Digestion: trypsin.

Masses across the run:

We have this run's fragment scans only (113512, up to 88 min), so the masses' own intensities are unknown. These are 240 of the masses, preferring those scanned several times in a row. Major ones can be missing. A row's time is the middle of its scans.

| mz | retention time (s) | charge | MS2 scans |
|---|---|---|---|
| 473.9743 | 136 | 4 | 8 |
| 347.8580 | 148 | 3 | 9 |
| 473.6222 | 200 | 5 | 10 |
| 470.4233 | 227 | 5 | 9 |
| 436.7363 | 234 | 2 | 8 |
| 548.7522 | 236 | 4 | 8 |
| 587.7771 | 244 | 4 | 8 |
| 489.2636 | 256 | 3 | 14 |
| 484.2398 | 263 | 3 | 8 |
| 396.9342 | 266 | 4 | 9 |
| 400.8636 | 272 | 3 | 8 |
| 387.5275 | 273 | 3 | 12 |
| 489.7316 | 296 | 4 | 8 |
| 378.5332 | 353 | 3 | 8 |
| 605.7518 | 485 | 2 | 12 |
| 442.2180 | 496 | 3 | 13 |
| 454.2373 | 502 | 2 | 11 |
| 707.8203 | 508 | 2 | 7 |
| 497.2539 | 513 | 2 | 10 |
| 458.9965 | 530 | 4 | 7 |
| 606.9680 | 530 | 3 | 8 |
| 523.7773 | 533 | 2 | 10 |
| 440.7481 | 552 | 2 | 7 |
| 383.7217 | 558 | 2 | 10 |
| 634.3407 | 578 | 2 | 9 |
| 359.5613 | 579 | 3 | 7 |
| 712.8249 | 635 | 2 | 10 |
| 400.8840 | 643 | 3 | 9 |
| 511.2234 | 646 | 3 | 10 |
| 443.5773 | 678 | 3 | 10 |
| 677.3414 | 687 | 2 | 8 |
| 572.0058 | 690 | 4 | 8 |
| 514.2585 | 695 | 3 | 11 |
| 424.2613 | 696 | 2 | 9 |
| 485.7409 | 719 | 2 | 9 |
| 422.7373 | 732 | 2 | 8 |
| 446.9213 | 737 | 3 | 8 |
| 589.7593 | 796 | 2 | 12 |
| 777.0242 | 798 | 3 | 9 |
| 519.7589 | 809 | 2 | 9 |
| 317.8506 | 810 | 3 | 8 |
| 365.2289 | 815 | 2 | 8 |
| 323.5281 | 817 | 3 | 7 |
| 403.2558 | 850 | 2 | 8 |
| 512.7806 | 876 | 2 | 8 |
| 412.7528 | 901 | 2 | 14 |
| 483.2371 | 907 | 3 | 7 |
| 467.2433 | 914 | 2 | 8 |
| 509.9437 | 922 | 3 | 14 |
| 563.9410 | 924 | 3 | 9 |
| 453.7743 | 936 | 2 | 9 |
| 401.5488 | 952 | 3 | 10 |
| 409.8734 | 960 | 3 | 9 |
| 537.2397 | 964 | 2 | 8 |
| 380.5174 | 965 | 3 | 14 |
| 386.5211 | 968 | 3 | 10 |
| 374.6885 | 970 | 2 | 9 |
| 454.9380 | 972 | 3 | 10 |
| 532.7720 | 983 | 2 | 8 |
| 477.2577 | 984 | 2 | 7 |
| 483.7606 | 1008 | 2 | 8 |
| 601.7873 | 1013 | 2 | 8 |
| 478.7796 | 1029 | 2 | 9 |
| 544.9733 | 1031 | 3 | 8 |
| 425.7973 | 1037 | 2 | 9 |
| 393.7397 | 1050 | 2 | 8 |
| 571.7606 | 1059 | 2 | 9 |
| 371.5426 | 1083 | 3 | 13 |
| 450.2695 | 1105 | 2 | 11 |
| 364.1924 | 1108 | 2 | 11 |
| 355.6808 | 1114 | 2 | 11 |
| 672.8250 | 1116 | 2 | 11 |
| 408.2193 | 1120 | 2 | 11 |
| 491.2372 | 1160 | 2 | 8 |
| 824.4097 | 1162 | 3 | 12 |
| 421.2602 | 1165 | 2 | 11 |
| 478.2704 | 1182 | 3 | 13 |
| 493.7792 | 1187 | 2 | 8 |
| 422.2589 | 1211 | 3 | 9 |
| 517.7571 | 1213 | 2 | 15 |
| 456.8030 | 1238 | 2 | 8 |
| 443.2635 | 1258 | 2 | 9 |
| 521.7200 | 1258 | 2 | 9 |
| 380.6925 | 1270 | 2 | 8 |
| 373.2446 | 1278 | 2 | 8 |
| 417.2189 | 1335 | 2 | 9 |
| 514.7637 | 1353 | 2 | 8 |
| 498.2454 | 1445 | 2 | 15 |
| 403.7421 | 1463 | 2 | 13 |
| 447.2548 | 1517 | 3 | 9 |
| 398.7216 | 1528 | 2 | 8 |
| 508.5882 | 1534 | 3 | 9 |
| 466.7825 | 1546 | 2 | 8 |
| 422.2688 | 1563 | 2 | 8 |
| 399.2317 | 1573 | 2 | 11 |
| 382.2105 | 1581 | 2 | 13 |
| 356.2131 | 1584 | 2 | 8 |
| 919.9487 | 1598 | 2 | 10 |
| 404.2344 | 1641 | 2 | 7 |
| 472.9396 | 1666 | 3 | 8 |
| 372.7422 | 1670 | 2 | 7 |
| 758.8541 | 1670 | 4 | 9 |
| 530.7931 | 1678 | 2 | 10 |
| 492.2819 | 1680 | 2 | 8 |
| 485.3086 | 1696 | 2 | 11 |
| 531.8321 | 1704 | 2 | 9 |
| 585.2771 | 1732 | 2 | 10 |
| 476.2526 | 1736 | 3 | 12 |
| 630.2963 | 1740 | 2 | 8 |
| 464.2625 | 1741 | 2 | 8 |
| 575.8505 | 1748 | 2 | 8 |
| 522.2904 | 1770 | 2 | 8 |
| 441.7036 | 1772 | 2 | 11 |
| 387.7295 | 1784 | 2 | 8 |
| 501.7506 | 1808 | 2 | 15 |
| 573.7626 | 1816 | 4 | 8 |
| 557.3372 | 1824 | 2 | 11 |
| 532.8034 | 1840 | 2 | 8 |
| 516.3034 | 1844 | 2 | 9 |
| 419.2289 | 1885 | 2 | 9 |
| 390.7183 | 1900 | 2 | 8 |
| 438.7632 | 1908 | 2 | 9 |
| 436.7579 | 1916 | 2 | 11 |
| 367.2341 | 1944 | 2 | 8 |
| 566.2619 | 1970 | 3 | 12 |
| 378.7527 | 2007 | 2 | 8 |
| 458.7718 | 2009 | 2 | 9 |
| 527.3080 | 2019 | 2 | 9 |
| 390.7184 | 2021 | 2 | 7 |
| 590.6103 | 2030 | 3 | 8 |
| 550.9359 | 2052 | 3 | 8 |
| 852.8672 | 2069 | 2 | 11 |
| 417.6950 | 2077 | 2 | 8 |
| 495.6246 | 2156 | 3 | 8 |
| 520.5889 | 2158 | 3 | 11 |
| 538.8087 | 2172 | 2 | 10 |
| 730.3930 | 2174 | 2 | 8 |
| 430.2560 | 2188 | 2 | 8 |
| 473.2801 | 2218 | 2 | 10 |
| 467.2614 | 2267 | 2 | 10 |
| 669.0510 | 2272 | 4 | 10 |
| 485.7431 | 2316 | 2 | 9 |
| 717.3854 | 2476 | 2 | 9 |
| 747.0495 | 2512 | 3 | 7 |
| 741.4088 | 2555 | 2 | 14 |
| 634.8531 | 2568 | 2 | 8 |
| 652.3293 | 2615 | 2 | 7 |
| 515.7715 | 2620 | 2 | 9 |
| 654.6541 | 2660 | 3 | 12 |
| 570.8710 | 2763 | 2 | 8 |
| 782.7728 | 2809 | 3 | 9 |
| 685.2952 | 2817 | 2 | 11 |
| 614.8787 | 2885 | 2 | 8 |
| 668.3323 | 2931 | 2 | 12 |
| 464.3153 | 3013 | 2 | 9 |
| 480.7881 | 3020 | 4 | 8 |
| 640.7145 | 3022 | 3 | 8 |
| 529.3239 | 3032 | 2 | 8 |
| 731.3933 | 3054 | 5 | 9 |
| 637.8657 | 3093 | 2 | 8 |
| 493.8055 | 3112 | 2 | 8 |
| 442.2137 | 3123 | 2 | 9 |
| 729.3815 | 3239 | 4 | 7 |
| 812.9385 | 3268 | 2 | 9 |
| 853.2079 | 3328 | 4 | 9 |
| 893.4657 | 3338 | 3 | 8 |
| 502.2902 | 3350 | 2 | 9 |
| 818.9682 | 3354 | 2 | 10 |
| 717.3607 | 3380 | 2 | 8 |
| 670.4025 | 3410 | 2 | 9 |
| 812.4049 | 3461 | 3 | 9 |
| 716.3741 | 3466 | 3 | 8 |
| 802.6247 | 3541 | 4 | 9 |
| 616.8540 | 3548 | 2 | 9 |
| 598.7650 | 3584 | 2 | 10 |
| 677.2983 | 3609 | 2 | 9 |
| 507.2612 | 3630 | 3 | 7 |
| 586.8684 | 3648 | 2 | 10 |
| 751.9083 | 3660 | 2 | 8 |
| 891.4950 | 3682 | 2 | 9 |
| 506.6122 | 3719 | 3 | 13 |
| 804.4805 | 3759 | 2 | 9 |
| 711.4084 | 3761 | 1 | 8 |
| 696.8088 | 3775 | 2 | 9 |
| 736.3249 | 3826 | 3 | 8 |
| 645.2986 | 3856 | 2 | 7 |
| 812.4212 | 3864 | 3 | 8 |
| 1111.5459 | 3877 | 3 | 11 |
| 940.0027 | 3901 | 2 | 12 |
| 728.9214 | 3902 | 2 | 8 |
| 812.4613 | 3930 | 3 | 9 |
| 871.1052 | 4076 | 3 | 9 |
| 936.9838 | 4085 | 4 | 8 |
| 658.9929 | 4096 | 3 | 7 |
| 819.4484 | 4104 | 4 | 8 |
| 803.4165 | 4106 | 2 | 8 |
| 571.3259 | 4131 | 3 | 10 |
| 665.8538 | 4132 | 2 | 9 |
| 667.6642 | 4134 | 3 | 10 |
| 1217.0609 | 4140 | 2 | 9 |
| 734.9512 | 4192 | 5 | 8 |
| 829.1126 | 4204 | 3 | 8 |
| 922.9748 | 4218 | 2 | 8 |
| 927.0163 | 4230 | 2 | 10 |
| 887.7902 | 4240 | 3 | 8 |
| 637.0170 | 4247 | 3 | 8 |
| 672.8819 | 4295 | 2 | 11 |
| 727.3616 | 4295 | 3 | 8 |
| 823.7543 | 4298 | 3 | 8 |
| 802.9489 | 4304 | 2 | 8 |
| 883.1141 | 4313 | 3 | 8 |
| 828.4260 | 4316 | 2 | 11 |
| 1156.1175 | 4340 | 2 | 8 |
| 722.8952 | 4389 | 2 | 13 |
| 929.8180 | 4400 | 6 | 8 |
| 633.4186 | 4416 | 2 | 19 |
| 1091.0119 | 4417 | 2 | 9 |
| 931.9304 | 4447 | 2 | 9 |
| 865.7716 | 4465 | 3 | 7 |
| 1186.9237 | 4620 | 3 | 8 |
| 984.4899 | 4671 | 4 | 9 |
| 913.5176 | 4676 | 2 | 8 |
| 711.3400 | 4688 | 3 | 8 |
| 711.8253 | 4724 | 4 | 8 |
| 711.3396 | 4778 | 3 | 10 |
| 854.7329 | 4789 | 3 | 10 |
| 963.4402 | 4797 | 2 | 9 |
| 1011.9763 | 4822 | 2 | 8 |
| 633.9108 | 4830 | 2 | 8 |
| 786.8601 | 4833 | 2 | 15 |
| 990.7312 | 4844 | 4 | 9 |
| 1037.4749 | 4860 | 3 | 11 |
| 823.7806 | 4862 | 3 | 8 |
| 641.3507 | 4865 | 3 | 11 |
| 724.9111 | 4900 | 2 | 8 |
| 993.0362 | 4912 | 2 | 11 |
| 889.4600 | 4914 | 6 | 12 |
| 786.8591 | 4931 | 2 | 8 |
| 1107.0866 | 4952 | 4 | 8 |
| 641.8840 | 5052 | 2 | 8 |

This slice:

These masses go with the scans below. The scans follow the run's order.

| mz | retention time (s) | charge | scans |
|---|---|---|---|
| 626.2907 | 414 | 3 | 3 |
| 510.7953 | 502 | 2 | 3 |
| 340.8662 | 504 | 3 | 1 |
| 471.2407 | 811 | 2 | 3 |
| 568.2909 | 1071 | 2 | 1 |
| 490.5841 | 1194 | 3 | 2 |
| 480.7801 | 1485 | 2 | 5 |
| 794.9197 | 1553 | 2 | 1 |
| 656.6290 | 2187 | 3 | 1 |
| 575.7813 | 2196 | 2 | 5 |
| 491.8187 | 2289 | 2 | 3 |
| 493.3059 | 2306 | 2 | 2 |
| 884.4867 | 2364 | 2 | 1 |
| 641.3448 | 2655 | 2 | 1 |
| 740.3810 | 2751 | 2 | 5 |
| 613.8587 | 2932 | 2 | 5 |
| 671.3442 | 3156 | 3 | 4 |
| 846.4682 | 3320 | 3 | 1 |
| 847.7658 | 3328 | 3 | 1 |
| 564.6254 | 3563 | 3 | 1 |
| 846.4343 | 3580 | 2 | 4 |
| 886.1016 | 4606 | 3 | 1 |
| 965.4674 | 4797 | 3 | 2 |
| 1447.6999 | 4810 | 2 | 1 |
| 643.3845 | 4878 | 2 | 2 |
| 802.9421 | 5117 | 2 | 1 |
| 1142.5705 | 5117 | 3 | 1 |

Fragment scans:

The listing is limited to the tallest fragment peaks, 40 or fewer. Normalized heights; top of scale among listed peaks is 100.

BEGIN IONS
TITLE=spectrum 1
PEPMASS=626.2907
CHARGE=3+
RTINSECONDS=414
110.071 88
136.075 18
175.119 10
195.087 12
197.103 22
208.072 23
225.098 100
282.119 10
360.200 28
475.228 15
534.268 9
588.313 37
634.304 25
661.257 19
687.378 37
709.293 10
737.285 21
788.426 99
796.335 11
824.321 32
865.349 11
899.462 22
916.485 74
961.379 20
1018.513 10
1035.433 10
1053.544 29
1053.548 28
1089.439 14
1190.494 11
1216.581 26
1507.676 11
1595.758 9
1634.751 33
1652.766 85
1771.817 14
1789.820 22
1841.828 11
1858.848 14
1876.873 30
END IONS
Candidate: SHGSYEYHQTVLDNAR
Probability: 0.99
Runners-up: nothing close
Annotated peaks:
110.071 H immonium
136.075 Y immonium
175.119 y_1
195.087 int HG
197.103 a_2
225.098 b_2
282.119 b_3
360.200 y_3
475.228 y_4
588.313 y_5
661.257 b_6
687.378 y_6
788.426 y_7
824.321 b_7
899.462 y_8-NH3
916.485 y_8
961.379 b_8
1053.544 y_9
1089.439 b_9
1190.494 b_10
1595.758 y_13
1634.751 y_14-H2O
1652.766 y_14
1771.817 y_15-H2O
1789.820 y_15

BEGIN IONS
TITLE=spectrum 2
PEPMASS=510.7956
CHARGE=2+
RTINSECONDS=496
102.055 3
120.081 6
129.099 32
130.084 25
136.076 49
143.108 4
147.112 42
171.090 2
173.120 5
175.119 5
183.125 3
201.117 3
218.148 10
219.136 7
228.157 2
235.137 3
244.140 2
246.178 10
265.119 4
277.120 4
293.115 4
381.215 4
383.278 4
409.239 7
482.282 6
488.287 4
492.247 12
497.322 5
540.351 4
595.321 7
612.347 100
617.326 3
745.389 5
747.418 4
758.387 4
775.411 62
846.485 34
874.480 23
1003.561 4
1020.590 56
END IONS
Candidate: RLINDYVK
Probability: 0.99
Runners-up: nothing close
Annotated peaks:
130.084 y_1-NH3
136.076 Y immonium
147.112 y_1
246.178 y_2
383.278 b_3
409.239 y_3
497.322 b_4
595.321 b_5-NH3
612.347 b_5
747.418 a_6
758.387 b_6-NH3
775.411 b_6
846.485 y_7-H2O
874.480 b_7
1020.590 p

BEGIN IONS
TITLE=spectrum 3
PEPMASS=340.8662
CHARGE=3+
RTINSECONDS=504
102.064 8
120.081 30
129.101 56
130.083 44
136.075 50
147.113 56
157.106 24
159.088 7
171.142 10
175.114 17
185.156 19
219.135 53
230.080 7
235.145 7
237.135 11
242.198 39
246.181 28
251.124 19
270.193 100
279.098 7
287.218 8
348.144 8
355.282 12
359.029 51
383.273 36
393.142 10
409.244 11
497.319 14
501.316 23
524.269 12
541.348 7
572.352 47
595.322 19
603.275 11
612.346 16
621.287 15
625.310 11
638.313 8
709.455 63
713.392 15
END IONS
The same neutral mass as scan 2, in a different charge state and at about the same time. Shared peaks include that scan's b_3, b_4, b_5, y_1, y_2 and y_3.
Candidate: RLINDYVK
Probability: 0.99
Runners-up: nothing close
Annotated peaks:
129.101 y_1-H2O
136.075 Y immonium
147.113 y_1
242.198 a_2
246.181 y_2
270.193 b_2
279.098 int DY
355.282 a_3
383.273 b_3
393.142 int NDY
409.244 y_3
497.319 b_4
524.269 y_4
595.322 b_5-NH3
612.346 b_5
621.287 y_5-NH3
638.313 y_5

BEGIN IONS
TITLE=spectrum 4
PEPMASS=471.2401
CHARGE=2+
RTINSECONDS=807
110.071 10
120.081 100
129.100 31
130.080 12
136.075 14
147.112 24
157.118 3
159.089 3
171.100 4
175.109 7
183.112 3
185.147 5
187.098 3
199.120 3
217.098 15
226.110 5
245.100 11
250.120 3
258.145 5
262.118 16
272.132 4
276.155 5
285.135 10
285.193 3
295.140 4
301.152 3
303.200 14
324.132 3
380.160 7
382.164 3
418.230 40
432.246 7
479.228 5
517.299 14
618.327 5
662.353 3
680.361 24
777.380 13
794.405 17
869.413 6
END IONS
Candidate: FNYVN(deam)GVK
Probability: 0.99
Runners-up: nothing close
Annotated peaks:
120.081 F immonium
136.075 Y immonium
147.112 y_1
262.118 b_2
285.193 y_3-H2O
303.200 y_3
418.230 y_4
517.299 y_5
680.361 y_6
777.380 y_7-NH3
794.405 y_7

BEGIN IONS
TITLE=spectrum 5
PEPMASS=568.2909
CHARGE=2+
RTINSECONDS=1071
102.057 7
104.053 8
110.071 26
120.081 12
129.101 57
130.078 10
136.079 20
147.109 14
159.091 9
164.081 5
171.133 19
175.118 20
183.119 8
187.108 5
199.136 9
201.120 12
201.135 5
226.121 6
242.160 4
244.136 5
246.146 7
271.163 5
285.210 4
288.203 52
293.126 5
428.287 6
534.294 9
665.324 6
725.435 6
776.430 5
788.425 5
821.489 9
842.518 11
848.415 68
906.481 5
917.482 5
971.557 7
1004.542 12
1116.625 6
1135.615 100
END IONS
Candidate: none found

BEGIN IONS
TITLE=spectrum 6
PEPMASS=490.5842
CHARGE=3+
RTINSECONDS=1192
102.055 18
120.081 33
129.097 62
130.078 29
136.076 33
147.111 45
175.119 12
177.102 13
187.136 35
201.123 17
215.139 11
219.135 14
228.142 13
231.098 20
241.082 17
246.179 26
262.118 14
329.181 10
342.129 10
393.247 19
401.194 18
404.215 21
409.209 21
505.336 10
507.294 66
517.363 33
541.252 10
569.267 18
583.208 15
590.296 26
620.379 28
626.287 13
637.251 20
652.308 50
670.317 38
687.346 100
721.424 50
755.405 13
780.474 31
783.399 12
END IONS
Candidate: ERDPATLPWGAEK
Probability: 0.99
Runners-up: nothing close
Annotated peaks:
102.055 a_1
147.111 y_1
329.181 y_3-H2O
404.215 y_4
569.267 b_5
590.296 y_5
652.308 b_6-H2O
670.317 b_6
687.346 y_6
755.405 a_7
783.399 b_7

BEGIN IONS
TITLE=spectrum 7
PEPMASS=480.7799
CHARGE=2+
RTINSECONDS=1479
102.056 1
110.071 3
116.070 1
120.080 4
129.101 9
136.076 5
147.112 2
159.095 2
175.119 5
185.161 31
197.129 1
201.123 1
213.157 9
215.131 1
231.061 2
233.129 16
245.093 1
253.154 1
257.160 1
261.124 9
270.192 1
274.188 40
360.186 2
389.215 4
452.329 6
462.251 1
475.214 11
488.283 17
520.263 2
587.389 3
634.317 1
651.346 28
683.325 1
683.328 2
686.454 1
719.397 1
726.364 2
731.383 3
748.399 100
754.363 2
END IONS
Candidate: IVPYVDVR
Probability: 0.99
Runners-up: nothing close
Annotated peaks:
136.076 Y immonium
175.119 y_1
197.129 int VP
213.157 b_2
233.129 int PY-CO
257.160 y_2-NH3
261.124 int PY
274.188 y_2
389.215 y_3
488.283 y_4
634.317 y_5-NH3
651.346 y_5
748.399 y_6

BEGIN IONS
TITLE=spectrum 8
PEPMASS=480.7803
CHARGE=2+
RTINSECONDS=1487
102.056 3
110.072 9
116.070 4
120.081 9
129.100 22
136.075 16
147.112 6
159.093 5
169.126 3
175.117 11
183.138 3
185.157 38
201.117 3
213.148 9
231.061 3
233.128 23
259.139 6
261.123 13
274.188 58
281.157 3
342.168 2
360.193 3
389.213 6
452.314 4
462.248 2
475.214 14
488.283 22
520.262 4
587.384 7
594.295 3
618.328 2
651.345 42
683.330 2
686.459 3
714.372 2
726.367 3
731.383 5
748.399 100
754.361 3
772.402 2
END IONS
The same precursor as scan 7 and at about the same time. Shared peaks include scan 7's y_1, y_2, y_3, y_4, y_5 and y_6.
Candidate: IVPYVDVR
Probability: 0.99
Runners-up: nothing close
Annotated peaks:
136.075 Y immonium
175.117 y_1
233.128 int PY-CO
261.123 int PY
274.188 y_2
360.193 int VPY
389.213 y_3
488.283 y_4
651.345 y_5
748.399 y_6

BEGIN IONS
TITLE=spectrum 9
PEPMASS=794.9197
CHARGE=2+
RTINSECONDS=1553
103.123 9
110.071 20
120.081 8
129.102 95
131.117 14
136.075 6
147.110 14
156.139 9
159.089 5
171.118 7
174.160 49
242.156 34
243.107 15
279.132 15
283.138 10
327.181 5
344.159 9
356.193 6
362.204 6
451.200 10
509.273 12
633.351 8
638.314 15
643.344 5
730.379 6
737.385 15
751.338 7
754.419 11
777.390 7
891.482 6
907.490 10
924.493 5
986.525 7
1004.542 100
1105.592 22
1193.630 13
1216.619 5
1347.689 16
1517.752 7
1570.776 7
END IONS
Candidate: LQNQTPGIVEFSQK
Probability: 0.99
Runners-up: nothing close
Annotated peaks:
120.081 F immonium
129.102 y_1-H2O
147.110 y_1
344.159 int NQT
356.193 b_3
362.204 y_3
509.273 y_4
638.314 y_5
643.344 int PGIVEF
737.385 y_6
907.490 y_8
986.525 y_9-H2O
1004.542 y_9
1105.592 y_10
1216.619 y_11-NH3
1347.689 y_12

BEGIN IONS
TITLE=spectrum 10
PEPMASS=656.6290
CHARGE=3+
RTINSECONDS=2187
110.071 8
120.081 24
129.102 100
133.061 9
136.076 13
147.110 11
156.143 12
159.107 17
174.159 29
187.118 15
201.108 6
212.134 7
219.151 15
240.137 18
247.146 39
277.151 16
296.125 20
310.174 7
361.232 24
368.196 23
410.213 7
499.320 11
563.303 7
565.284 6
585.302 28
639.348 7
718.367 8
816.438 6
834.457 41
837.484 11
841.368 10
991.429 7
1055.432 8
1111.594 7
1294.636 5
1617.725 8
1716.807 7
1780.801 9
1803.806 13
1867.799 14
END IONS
Candidate: VSVNFDHIDLSDDEM(ox)SK at M+1
Probability: 0.70
Runners-up: nothing close
Annotated peaks:
110.071 H immonium
120.081 F immonium
129.102 y_1-H2O
841.368 y_14 2+
1055.432 y_9
1780.801 y_15
1803.806 y_16-CH4SO
1867.799 y_16

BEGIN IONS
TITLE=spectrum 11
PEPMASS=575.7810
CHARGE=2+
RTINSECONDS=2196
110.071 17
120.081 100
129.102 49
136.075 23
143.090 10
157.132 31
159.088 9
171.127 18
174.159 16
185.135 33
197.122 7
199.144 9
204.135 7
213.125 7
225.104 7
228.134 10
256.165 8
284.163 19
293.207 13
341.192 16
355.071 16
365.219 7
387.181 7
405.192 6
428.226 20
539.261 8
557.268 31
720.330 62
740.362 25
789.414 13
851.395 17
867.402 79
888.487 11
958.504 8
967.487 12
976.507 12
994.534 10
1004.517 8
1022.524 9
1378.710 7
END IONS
Candidate: unassigned

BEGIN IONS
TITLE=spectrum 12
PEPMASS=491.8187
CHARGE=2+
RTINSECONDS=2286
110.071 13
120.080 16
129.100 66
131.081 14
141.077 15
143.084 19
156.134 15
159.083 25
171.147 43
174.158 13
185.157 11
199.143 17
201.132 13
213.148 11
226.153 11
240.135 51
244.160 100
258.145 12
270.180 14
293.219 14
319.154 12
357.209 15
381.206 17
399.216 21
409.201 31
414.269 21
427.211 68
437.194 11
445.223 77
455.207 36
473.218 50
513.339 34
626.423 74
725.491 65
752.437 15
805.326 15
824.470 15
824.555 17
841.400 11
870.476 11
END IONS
Candidate: GTVVLVGLPK
Probability: 0.99
Runners-up: nothing close
Annotated peaks:
129.100 y_1-H2O
131.081 a_2
226.153 y_2-H2O
240.135 b_3-H2O
258.145 b_3
270.180 int LVG
357.209 b_4
414.269 y_4
513.339 y_5
626.423 y_6
725.491 y_7
824.555 y_8

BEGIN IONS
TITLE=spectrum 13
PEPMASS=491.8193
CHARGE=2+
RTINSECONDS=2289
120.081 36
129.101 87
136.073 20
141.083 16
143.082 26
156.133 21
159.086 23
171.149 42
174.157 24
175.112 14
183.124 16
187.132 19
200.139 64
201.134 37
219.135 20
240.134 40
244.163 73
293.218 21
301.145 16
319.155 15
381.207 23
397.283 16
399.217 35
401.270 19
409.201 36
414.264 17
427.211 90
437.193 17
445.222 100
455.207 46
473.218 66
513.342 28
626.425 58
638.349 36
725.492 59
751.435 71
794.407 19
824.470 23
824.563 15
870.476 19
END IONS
Same precursor as scan 12 and at about the same time. Recurring here: scan 12's y_4, y_5, y_6, y_7 and y_8.
Candidate: GTVVLVGLPK
Probability: 0.99
Runners-up: nothing close
Annotated peaks:
129.101 y_1-H2O
240.134 b_3-H2O
244.163 y_2
414.264 y_4
513.342 y_5
626.425 y_6
725.492 y_7
824.563 y_8

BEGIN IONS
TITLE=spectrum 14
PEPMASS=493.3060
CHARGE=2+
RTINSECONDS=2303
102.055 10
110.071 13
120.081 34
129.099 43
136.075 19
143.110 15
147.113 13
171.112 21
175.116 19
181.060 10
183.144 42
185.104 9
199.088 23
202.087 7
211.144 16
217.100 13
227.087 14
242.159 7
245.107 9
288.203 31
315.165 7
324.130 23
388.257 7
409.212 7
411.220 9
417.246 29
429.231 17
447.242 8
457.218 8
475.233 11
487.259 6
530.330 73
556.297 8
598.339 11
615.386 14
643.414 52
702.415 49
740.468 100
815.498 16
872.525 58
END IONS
Candidate: LGLSNLQLK
Probability: 0.99
Runners-up: nothing close
Annotated peaks:
147.113 y_1
171.112 b_2
315.165 int LSN
388.257 y_3
615.386 y_5
702.415 y_6
815.498 y_7
872.525 y_8
Likely interfering peptide: EDPLLEIR/2 at m/z 492.77, with y_2 288.203, y_3 417.246, y_4 530.330, y_5 643.414, y_6 740.468

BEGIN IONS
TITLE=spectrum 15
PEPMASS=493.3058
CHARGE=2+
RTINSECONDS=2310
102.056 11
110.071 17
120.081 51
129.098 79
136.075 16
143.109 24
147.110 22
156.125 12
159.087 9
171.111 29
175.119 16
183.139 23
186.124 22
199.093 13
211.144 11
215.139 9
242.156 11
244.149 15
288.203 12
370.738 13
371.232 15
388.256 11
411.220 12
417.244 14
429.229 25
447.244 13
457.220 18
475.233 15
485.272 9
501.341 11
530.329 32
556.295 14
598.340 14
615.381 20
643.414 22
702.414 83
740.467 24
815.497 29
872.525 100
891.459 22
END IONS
Same precursor as scan 14 and at about the same time. The peaks in common include scan 14's b_2, y_1, y_3, y_5, y_6, y_7 and y_8.
Candidate: LGLSNLQLK
Probability: 0.99
Runners-up: nothing close
Annotated peaks:
147.110 y_1
171.111 b_2
371.232 b_4
388.256 y_3
485.272 b_5
501.341 y_4
615.381 y_5
702.414 y_6
815.497 y_7
872.525 y_8
Likely interfering peptide: EDPLLEIR/2 at m/z 492.77, with y_1 175.119, y_2 288.203, y_3 417.244, y_4 530.329, y_5 643.414, y_6 740.467

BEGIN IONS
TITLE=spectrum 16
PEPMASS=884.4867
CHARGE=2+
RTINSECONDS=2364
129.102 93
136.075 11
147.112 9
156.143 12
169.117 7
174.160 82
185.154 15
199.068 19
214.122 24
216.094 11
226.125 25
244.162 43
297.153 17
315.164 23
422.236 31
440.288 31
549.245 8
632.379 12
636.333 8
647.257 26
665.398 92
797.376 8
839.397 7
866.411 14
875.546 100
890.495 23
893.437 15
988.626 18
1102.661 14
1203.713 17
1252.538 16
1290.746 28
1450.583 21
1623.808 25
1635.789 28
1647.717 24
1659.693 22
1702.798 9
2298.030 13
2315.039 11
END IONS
Candidate: VNTYSTNLPIPQPVPK
Probability: 0.99
Runners-up: nothing close
Annotated peaks:
129.102 y_1-H2O
136.075 Y immonium
147.112 y_1
214.122 b_2
244.162 y_2
297.153 b_3-H2O
315.164 b_3
440.288 y_4
632.379 int PIPQPV
665.398 y_6
875.546 y_8
893.437 b_8
988.626 y_9
1102.661 y_10
1203.713 y_11
1290.746 y_12

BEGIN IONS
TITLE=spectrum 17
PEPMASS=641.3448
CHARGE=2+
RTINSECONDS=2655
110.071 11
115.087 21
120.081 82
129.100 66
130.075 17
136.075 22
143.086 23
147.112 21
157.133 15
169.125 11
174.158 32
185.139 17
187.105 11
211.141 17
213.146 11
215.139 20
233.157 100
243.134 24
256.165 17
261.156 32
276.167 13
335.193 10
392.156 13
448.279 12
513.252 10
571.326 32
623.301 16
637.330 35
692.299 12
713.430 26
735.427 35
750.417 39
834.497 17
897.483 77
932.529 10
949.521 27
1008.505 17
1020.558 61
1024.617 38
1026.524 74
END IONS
Candidate: AAIEFINNYVK
Probability: 0.99
Runners-up: nothing close
Annotated peaks:
115.087 a_2
120.081 F immonium
129.100 y_1-H2O
136.075 Y immonium
147.112 y_1
256.165 b_3
392.156 int NNY
637.330 y_5
750.417 y_6
897.483 y_7
1008.505 y_8-H2O
1026.524 y_8

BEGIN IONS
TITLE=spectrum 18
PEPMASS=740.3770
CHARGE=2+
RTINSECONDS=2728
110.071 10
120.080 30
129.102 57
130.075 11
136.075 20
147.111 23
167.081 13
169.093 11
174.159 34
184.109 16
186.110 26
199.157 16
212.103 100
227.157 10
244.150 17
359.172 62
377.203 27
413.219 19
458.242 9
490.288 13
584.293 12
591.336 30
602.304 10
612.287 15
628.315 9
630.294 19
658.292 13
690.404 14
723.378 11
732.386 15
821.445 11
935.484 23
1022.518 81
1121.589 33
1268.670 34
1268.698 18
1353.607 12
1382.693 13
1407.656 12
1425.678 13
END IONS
Candidate: PNFVSNMVTITEK
Probability: 0.99
Runners-up: nothing close
Annotated peaks:
120.080 F immonium
129.102 y_1-H2O
147.111 y_1
184.109 a_2
212.103 b_2
359.172 b_3
377.203 y_3
458.242 b_4
490.288 y_4
591.336 y_5
690.404 y_6
821.445 y_7
935.484 y_8
1022.518 y_9
1121.589 y_10
1382.693 y_12

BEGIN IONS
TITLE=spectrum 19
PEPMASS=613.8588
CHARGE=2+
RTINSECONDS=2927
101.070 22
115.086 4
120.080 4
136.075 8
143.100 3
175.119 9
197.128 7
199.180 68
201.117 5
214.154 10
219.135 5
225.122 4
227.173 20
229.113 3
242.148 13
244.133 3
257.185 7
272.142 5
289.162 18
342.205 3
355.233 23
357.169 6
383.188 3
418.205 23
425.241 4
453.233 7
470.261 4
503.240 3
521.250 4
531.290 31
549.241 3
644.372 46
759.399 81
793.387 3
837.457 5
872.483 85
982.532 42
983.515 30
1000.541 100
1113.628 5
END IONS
Candidate: LIQLDLIENR
Probability: 0.99
Runners-up: nothing close
Annotated peaks:
101.070 Q immonium
175.119 y_1
199.180 a_2
214.154 int IQ-CO
227.173 b_2
242.148 int IQ
289.162 y_2
342.205 int LDL
355.233 b_3
418.205 y_3
470.261 int IQLD
531.290 y_4
644.372 y_5
759.399 y_6
872.483 y_7
982.532 y_8-H2O
983.515 y_8-NH3
1000.541 y_8
1113.628 y_9

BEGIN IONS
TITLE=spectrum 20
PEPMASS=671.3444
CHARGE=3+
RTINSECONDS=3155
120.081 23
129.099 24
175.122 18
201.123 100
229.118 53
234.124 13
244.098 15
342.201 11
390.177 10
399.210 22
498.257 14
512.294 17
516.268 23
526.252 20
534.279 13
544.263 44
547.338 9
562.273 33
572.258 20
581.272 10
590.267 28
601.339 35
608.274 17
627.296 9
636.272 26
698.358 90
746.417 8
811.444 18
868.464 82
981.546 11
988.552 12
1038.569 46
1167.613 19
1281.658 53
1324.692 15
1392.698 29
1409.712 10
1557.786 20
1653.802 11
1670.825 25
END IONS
Candidate: DLINFQNEGLGIGEISHR
Probability: 0.99
Runners-up: nothing close
Annotated peaks:
120.081 F immonium
201.123 a_2
229.118 b_2
342.201 b_3
390.177 int NFQ
399.210 y_3
512.294 y_4
698.358 y_6
811.444 y_7
868.464 y_8
981.546 y_9
1038.569 y_10
1167.613 y_11
1281.658 y_12
1392.698 y_13-NH3
1409.712 y_13
1653.802 y_15-NH3
1670.825 y_15

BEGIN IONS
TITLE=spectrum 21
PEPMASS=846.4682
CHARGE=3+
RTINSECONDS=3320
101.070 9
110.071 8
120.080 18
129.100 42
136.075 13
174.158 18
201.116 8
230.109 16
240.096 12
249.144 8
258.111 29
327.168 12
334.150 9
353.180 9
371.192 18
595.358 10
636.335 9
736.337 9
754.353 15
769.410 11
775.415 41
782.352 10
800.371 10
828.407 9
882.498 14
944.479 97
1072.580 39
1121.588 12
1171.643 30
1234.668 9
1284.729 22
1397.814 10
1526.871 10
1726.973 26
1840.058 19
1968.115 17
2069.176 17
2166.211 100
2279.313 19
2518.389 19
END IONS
Candidate: QELPTQLSLEIIVKPAEGVQSTR at M+1
Probability: 0.99
Runners-up: nothing close
Annotated peaks:
101.070 a_1
230.109 a_2
240.096 b_2-H2O
258.111 b_2
327.168 int PTQ
353.180 b_3-H2O
371.192 b_3
944.479 y_9
1072.580 y_10
1121.588 b_10-H2O
1171.643 y_11
1234.668 b_11-H2O
1284.729 y_12
1397.814 y_13
1526.871 y_14
1726.973 y_16
1840.058 y_17
1968.115 y_18
2069.176 y_19
2166.211 y_20
2279.313 y_21

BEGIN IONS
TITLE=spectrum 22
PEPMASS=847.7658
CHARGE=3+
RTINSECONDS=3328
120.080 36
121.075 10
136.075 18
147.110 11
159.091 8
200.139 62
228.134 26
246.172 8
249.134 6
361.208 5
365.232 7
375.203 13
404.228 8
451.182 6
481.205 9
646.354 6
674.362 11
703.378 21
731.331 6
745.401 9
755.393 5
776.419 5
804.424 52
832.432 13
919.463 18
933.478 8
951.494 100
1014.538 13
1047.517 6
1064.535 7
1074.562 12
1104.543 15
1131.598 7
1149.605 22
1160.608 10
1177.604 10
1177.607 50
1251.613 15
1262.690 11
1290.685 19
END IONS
Candidate: IGTLFRPDNYIFGQSSAGNVWAK
Probability: 0.99
Runners-up: nothing close
Annotated peaks:
120.080 F immonium
136.075 Y immonium
147.110 y_1
159.091 W immonium
200.139 y_2-H2O
404.228 y_3
674.362 y_6
745.401 y_7
832.432 y_8
919.463 y_9
1014.538 b_9
1047.517 y_10
1104.543 y_11
1149.605 a_10
1177.604 b_10
1251.613 y_12
1262.690 a_11
1290.685 b_11

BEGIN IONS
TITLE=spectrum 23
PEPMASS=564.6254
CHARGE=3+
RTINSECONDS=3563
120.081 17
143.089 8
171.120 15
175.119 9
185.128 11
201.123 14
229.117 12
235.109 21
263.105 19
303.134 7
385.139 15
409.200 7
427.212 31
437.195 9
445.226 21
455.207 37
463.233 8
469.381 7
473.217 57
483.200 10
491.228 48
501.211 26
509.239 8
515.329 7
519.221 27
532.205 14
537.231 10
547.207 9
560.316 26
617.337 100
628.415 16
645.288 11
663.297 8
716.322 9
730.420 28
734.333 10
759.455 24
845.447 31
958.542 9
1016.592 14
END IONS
Candidate: ETGDFLALDLGGTNLR
Probability: 0.90
Runners-up: nothing close
Annotated peaks:
120.081 F immonium
175.119 y_1
385.139 b_4-H2O
532.205 b_5-H2O
560.316 y_5
617.337 y_6
645.288 b_6-H2O
663.297 b_6
716.322 b_7-H2O
730.420 y_7
734.333 b_7
845.447 y_8
Likely interfering peptide: LGSLMLNILR/2 at m/z 565.34, with y_4 515.329, y_5 628.415, y_6 759.455, y_9 1016.592

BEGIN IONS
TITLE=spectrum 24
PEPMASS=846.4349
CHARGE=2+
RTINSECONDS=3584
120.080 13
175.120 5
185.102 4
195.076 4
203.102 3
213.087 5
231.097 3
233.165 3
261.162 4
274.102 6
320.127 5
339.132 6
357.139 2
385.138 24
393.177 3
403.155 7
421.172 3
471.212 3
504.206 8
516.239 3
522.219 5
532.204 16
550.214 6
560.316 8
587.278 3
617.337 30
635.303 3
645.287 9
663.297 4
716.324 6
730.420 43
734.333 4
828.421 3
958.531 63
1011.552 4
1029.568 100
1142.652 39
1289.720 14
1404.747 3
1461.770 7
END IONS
Same neutral mass as scan 23, at another charge and at about the same time. Recurring here: that scan's b_6, b_7, y_1, y_5, y_6 and y_7.
Candidate: ETGDFLALDLGGTNLR
Probability: 0.99
Runners-up: nothing close
Annotated peaks:
120.080 F immonium
175.120 y_1
203.102 a_2
213.087 b_2-H2O
231.097 b_2
233.165 int FL-CO
261.162 int FL
274.102 int TGD
385.138 b_4-H2O
421.172 int TGDF
522.219 a_5
532.204 b_5-H2O
550.214 b_5
560.316 y_5
617.337 y_6
635.303 a_6
645.287 b_6-H2O
663.297 b_6
716.324 b_7-H2O
730.420 y_7
734.333 b_7
828.421 y_8-NH3
958.531 y_9
1011.552 y_10-H2O
1029.568 y_10
1142.652 y_11
1289.720 y_12
1404.747 y_13
1461.770 y_14

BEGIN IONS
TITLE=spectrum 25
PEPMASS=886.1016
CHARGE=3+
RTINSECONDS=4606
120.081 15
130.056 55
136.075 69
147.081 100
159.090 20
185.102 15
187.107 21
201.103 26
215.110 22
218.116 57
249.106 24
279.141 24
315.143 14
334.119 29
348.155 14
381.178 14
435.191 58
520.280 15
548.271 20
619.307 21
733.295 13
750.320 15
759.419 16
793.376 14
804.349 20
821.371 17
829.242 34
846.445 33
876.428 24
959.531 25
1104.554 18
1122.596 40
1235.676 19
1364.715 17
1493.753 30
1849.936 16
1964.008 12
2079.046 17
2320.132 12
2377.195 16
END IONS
Candidate: M(ox)EGLEDLENLEELYLSHNFITK at M+3
Probability: 0.85
Runners-up: nothing close
Annotated peaks:
120.081 F immonium
136.075 Y immonium
759.419 y_6
804.349 b_7
846.445 y_7
959.531 y_8
1122.596 y_9
1235.676 y_10
1364.715 y_11
1493.753 y_12
1849.936 y_15
2377.195 y_20

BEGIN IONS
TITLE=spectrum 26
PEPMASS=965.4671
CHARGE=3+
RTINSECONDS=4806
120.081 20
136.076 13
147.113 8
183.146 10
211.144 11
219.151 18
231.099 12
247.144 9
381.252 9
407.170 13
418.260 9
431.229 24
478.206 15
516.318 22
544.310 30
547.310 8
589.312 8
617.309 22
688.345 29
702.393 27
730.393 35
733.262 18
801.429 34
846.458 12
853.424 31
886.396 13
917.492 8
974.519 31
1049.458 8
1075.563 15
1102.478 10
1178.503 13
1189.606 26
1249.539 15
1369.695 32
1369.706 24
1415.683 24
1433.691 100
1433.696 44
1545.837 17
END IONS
Candidate: FVTEFFDYEAVLPM(ox)NTGAEAVESALK
Probability: 0.99
Runners-up: nothing close
Annotated peaks:
120.081 F immonium
136.076 Y immonium
147.113 y_1
219.151 a_2
247.144 b_2
381.252 int AVLP
547.310 y_5
846.458 y_8
886.396 b_7
917.492 y_9
974.519 y_10
1049.458 b_8
1075.563 y_11
1178.503 b_9
1189.606 y_12
1249.539 b_10
1369.695 y_14-CH4SO
1415.683 y_14-H2O
1433.696 y_14

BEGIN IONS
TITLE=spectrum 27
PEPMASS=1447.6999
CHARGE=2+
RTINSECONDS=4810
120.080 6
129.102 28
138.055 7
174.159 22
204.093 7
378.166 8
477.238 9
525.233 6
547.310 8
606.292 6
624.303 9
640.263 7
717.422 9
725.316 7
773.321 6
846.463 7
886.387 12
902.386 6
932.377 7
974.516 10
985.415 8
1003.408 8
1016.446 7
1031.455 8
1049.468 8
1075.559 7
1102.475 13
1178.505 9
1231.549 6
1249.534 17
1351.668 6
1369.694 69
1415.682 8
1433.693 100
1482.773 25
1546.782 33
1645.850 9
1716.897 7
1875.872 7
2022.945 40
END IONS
The same neutral mass as scan 26, in a different charge state and at about the same time. The peaks in common include scan 26's b_8, b_9, b_10, y_5, y_8, y_10, y_11 and y_14.
Candidate: FVTEFFDYEAVLPM(ox)NTGAEAVESALK
Probability: 0.99
Runners-up: nothing close
Annotated peaks:
120.080 F immonium
129.102 y_1-H2O
378.166 int TEF
477.238 b_4
525.233 int TEFF
547.310 y_5
606.292 b_5-H2O
624.303 b_5
717.422 y_7
846.463 y_8
886.387 b_7
974.516 y_10
1031.455 b_8-H2O
1049.468 b_8
1075.559 y_11
1178.505 b_9
1231.549 b_10-H2O
1249.534 b_10
1369.694 y_14-CH4SO
1415.682 y_14-H2O
1433.693 y_14
1546.782 y_15
1645.850 y_16
1716.897 y_17

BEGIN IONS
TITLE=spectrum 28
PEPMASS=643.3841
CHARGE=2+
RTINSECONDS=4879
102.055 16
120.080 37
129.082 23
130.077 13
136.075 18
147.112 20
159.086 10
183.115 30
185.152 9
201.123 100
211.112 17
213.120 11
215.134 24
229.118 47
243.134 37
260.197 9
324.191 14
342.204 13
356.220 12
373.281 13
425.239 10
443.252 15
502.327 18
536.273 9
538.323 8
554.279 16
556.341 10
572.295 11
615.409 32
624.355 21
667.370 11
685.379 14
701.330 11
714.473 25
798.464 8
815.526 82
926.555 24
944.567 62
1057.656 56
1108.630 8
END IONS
Candidate: EVLETVLELIK
Probability: 0.99
Runners-up: nothing close
Annotated peaks:
102.055 a_1
147.112 y_1
201.123 a_2
229.118 b_2
243.134 int LE
260.197 y_2
324.191 b_3-H2O
342.204 b_3
356.220 int LEL
373.281 y_3
443.252 int VLET
502.327 y_4
554.279 b_5-H2O
572.295 b_5
615.409 y_5
714.473 y_6
815.526 y_7
926.555 y_8-H2O
944.567 y_8
1057.656 y_9

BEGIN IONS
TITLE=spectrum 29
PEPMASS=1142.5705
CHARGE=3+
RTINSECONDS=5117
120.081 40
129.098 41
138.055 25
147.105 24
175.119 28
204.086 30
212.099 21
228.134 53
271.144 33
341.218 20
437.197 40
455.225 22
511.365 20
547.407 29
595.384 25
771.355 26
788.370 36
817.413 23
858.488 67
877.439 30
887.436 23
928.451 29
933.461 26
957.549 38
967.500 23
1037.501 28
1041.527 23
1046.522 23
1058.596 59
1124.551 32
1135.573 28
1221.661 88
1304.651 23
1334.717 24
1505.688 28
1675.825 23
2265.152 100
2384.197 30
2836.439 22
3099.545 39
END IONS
Candidate: LPNPFTEELDGKPTDSSDFIYTVWEGIVVR at M+1
Probability: 0.60
Runners-up: nothing close
Annotated peaks:
120.081 F immonium
175.119 y_1
858.488 y_7
877.439 y_15-NH3 2+
928.451 b_8
957.549 y_8
1041.527 b_9
1058.596 y_9
1221.661 y_10
1304.651 y_23-H2O 2+
2384.197 y_21

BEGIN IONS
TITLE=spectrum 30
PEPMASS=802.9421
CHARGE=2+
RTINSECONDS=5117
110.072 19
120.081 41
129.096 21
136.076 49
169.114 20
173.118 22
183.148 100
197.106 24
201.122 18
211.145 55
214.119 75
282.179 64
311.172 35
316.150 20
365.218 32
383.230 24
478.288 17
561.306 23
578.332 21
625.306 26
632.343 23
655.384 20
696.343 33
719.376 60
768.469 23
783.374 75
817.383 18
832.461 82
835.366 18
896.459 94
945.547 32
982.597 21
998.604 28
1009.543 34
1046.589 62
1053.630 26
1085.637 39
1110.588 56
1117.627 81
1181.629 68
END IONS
Candidate: VNPIATILSAAM(ox)M(ox)LK
Probability: 0.99
Runners-up: nothing close
Annotated peaks:
214.119 b_2
311.172 b_3
383.230 int PIAT
561.306 y_5-CH4SO
578.332 b_6-H2O
625.306 y_5
632.343 y_6-CH4SO
696.343 y_6
719.376 y_7-CH4SO
783.374 y_7
832.461 y_8-CH4SO
896.459 y_8
945.547 y_9-CH4SO
1009.543 y_9
1046.589 y_10-CH4SO
1110.588 y_10
1117.627 y_11-CH4SO
1181.629 y_11

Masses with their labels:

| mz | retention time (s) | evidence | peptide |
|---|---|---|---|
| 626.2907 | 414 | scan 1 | SHGSYEYHQTVLDNAR |
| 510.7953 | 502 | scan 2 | RLINDYVK |
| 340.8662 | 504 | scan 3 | RLINDYVK |
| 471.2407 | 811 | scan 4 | FNYVN(deam)GVK |
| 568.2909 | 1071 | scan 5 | no label |
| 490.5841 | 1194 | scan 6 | ERDPATLPWGAEK |
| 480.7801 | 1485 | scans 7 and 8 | IVPYVDVR |
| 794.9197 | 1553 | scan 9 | LQNQTPGIVEFSQK |
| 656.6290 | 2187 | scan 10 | VSVNFDHIDLSDDEM(ox)SK at M+1 (uncertain) |
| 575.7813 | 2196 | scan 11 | no label |
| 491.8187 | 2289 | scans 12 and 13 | GTVVLVGLPK |
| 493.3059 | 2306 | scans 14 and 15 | LGLSNLQLK |
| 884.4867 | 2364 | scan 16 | VNTYSTNLPIPQPVPK |
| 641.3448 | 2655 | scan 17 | AAIEFINNYVK |
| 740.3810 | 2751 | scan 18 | PNFVSNMVTITEK |
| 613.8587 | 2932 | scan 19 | LIQLDLIENR |
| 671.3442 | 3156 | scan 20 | DLINFQNEGLGIGEISHR |
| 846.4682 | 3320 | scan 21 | QELPTQLSLEIIVKPAEGVQSTR at M+1 |
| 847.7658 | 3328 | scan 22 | IGTLFRPDNYIFGQSSAGNVWAK |
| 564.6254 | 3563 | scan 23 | ETGDFLALDLGGTNLR |
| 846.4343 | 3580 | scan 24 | ETGDFLALDLGGTNLR |
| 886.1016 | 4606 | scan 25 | M(ox)EGLEDLENLEELYLSHNFITK at M+3 |
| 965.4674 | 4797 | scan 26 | FVTEFFDYEAVLPM(ox)NTGAEAVESALK |
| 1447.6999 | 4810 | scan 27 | FVTEFFDYEAVLPM(ox)NTGAEAVESALK |
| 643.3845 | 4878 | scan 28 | EVLETVLELIK |
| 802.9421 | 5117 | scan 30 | VNPIATILSAAM(ox)M(ox)LK |
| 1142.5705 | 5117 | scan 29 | LPNPFTEELDGKPTDSSDFIYTVWEGIVVR at M+1 (uncertain) |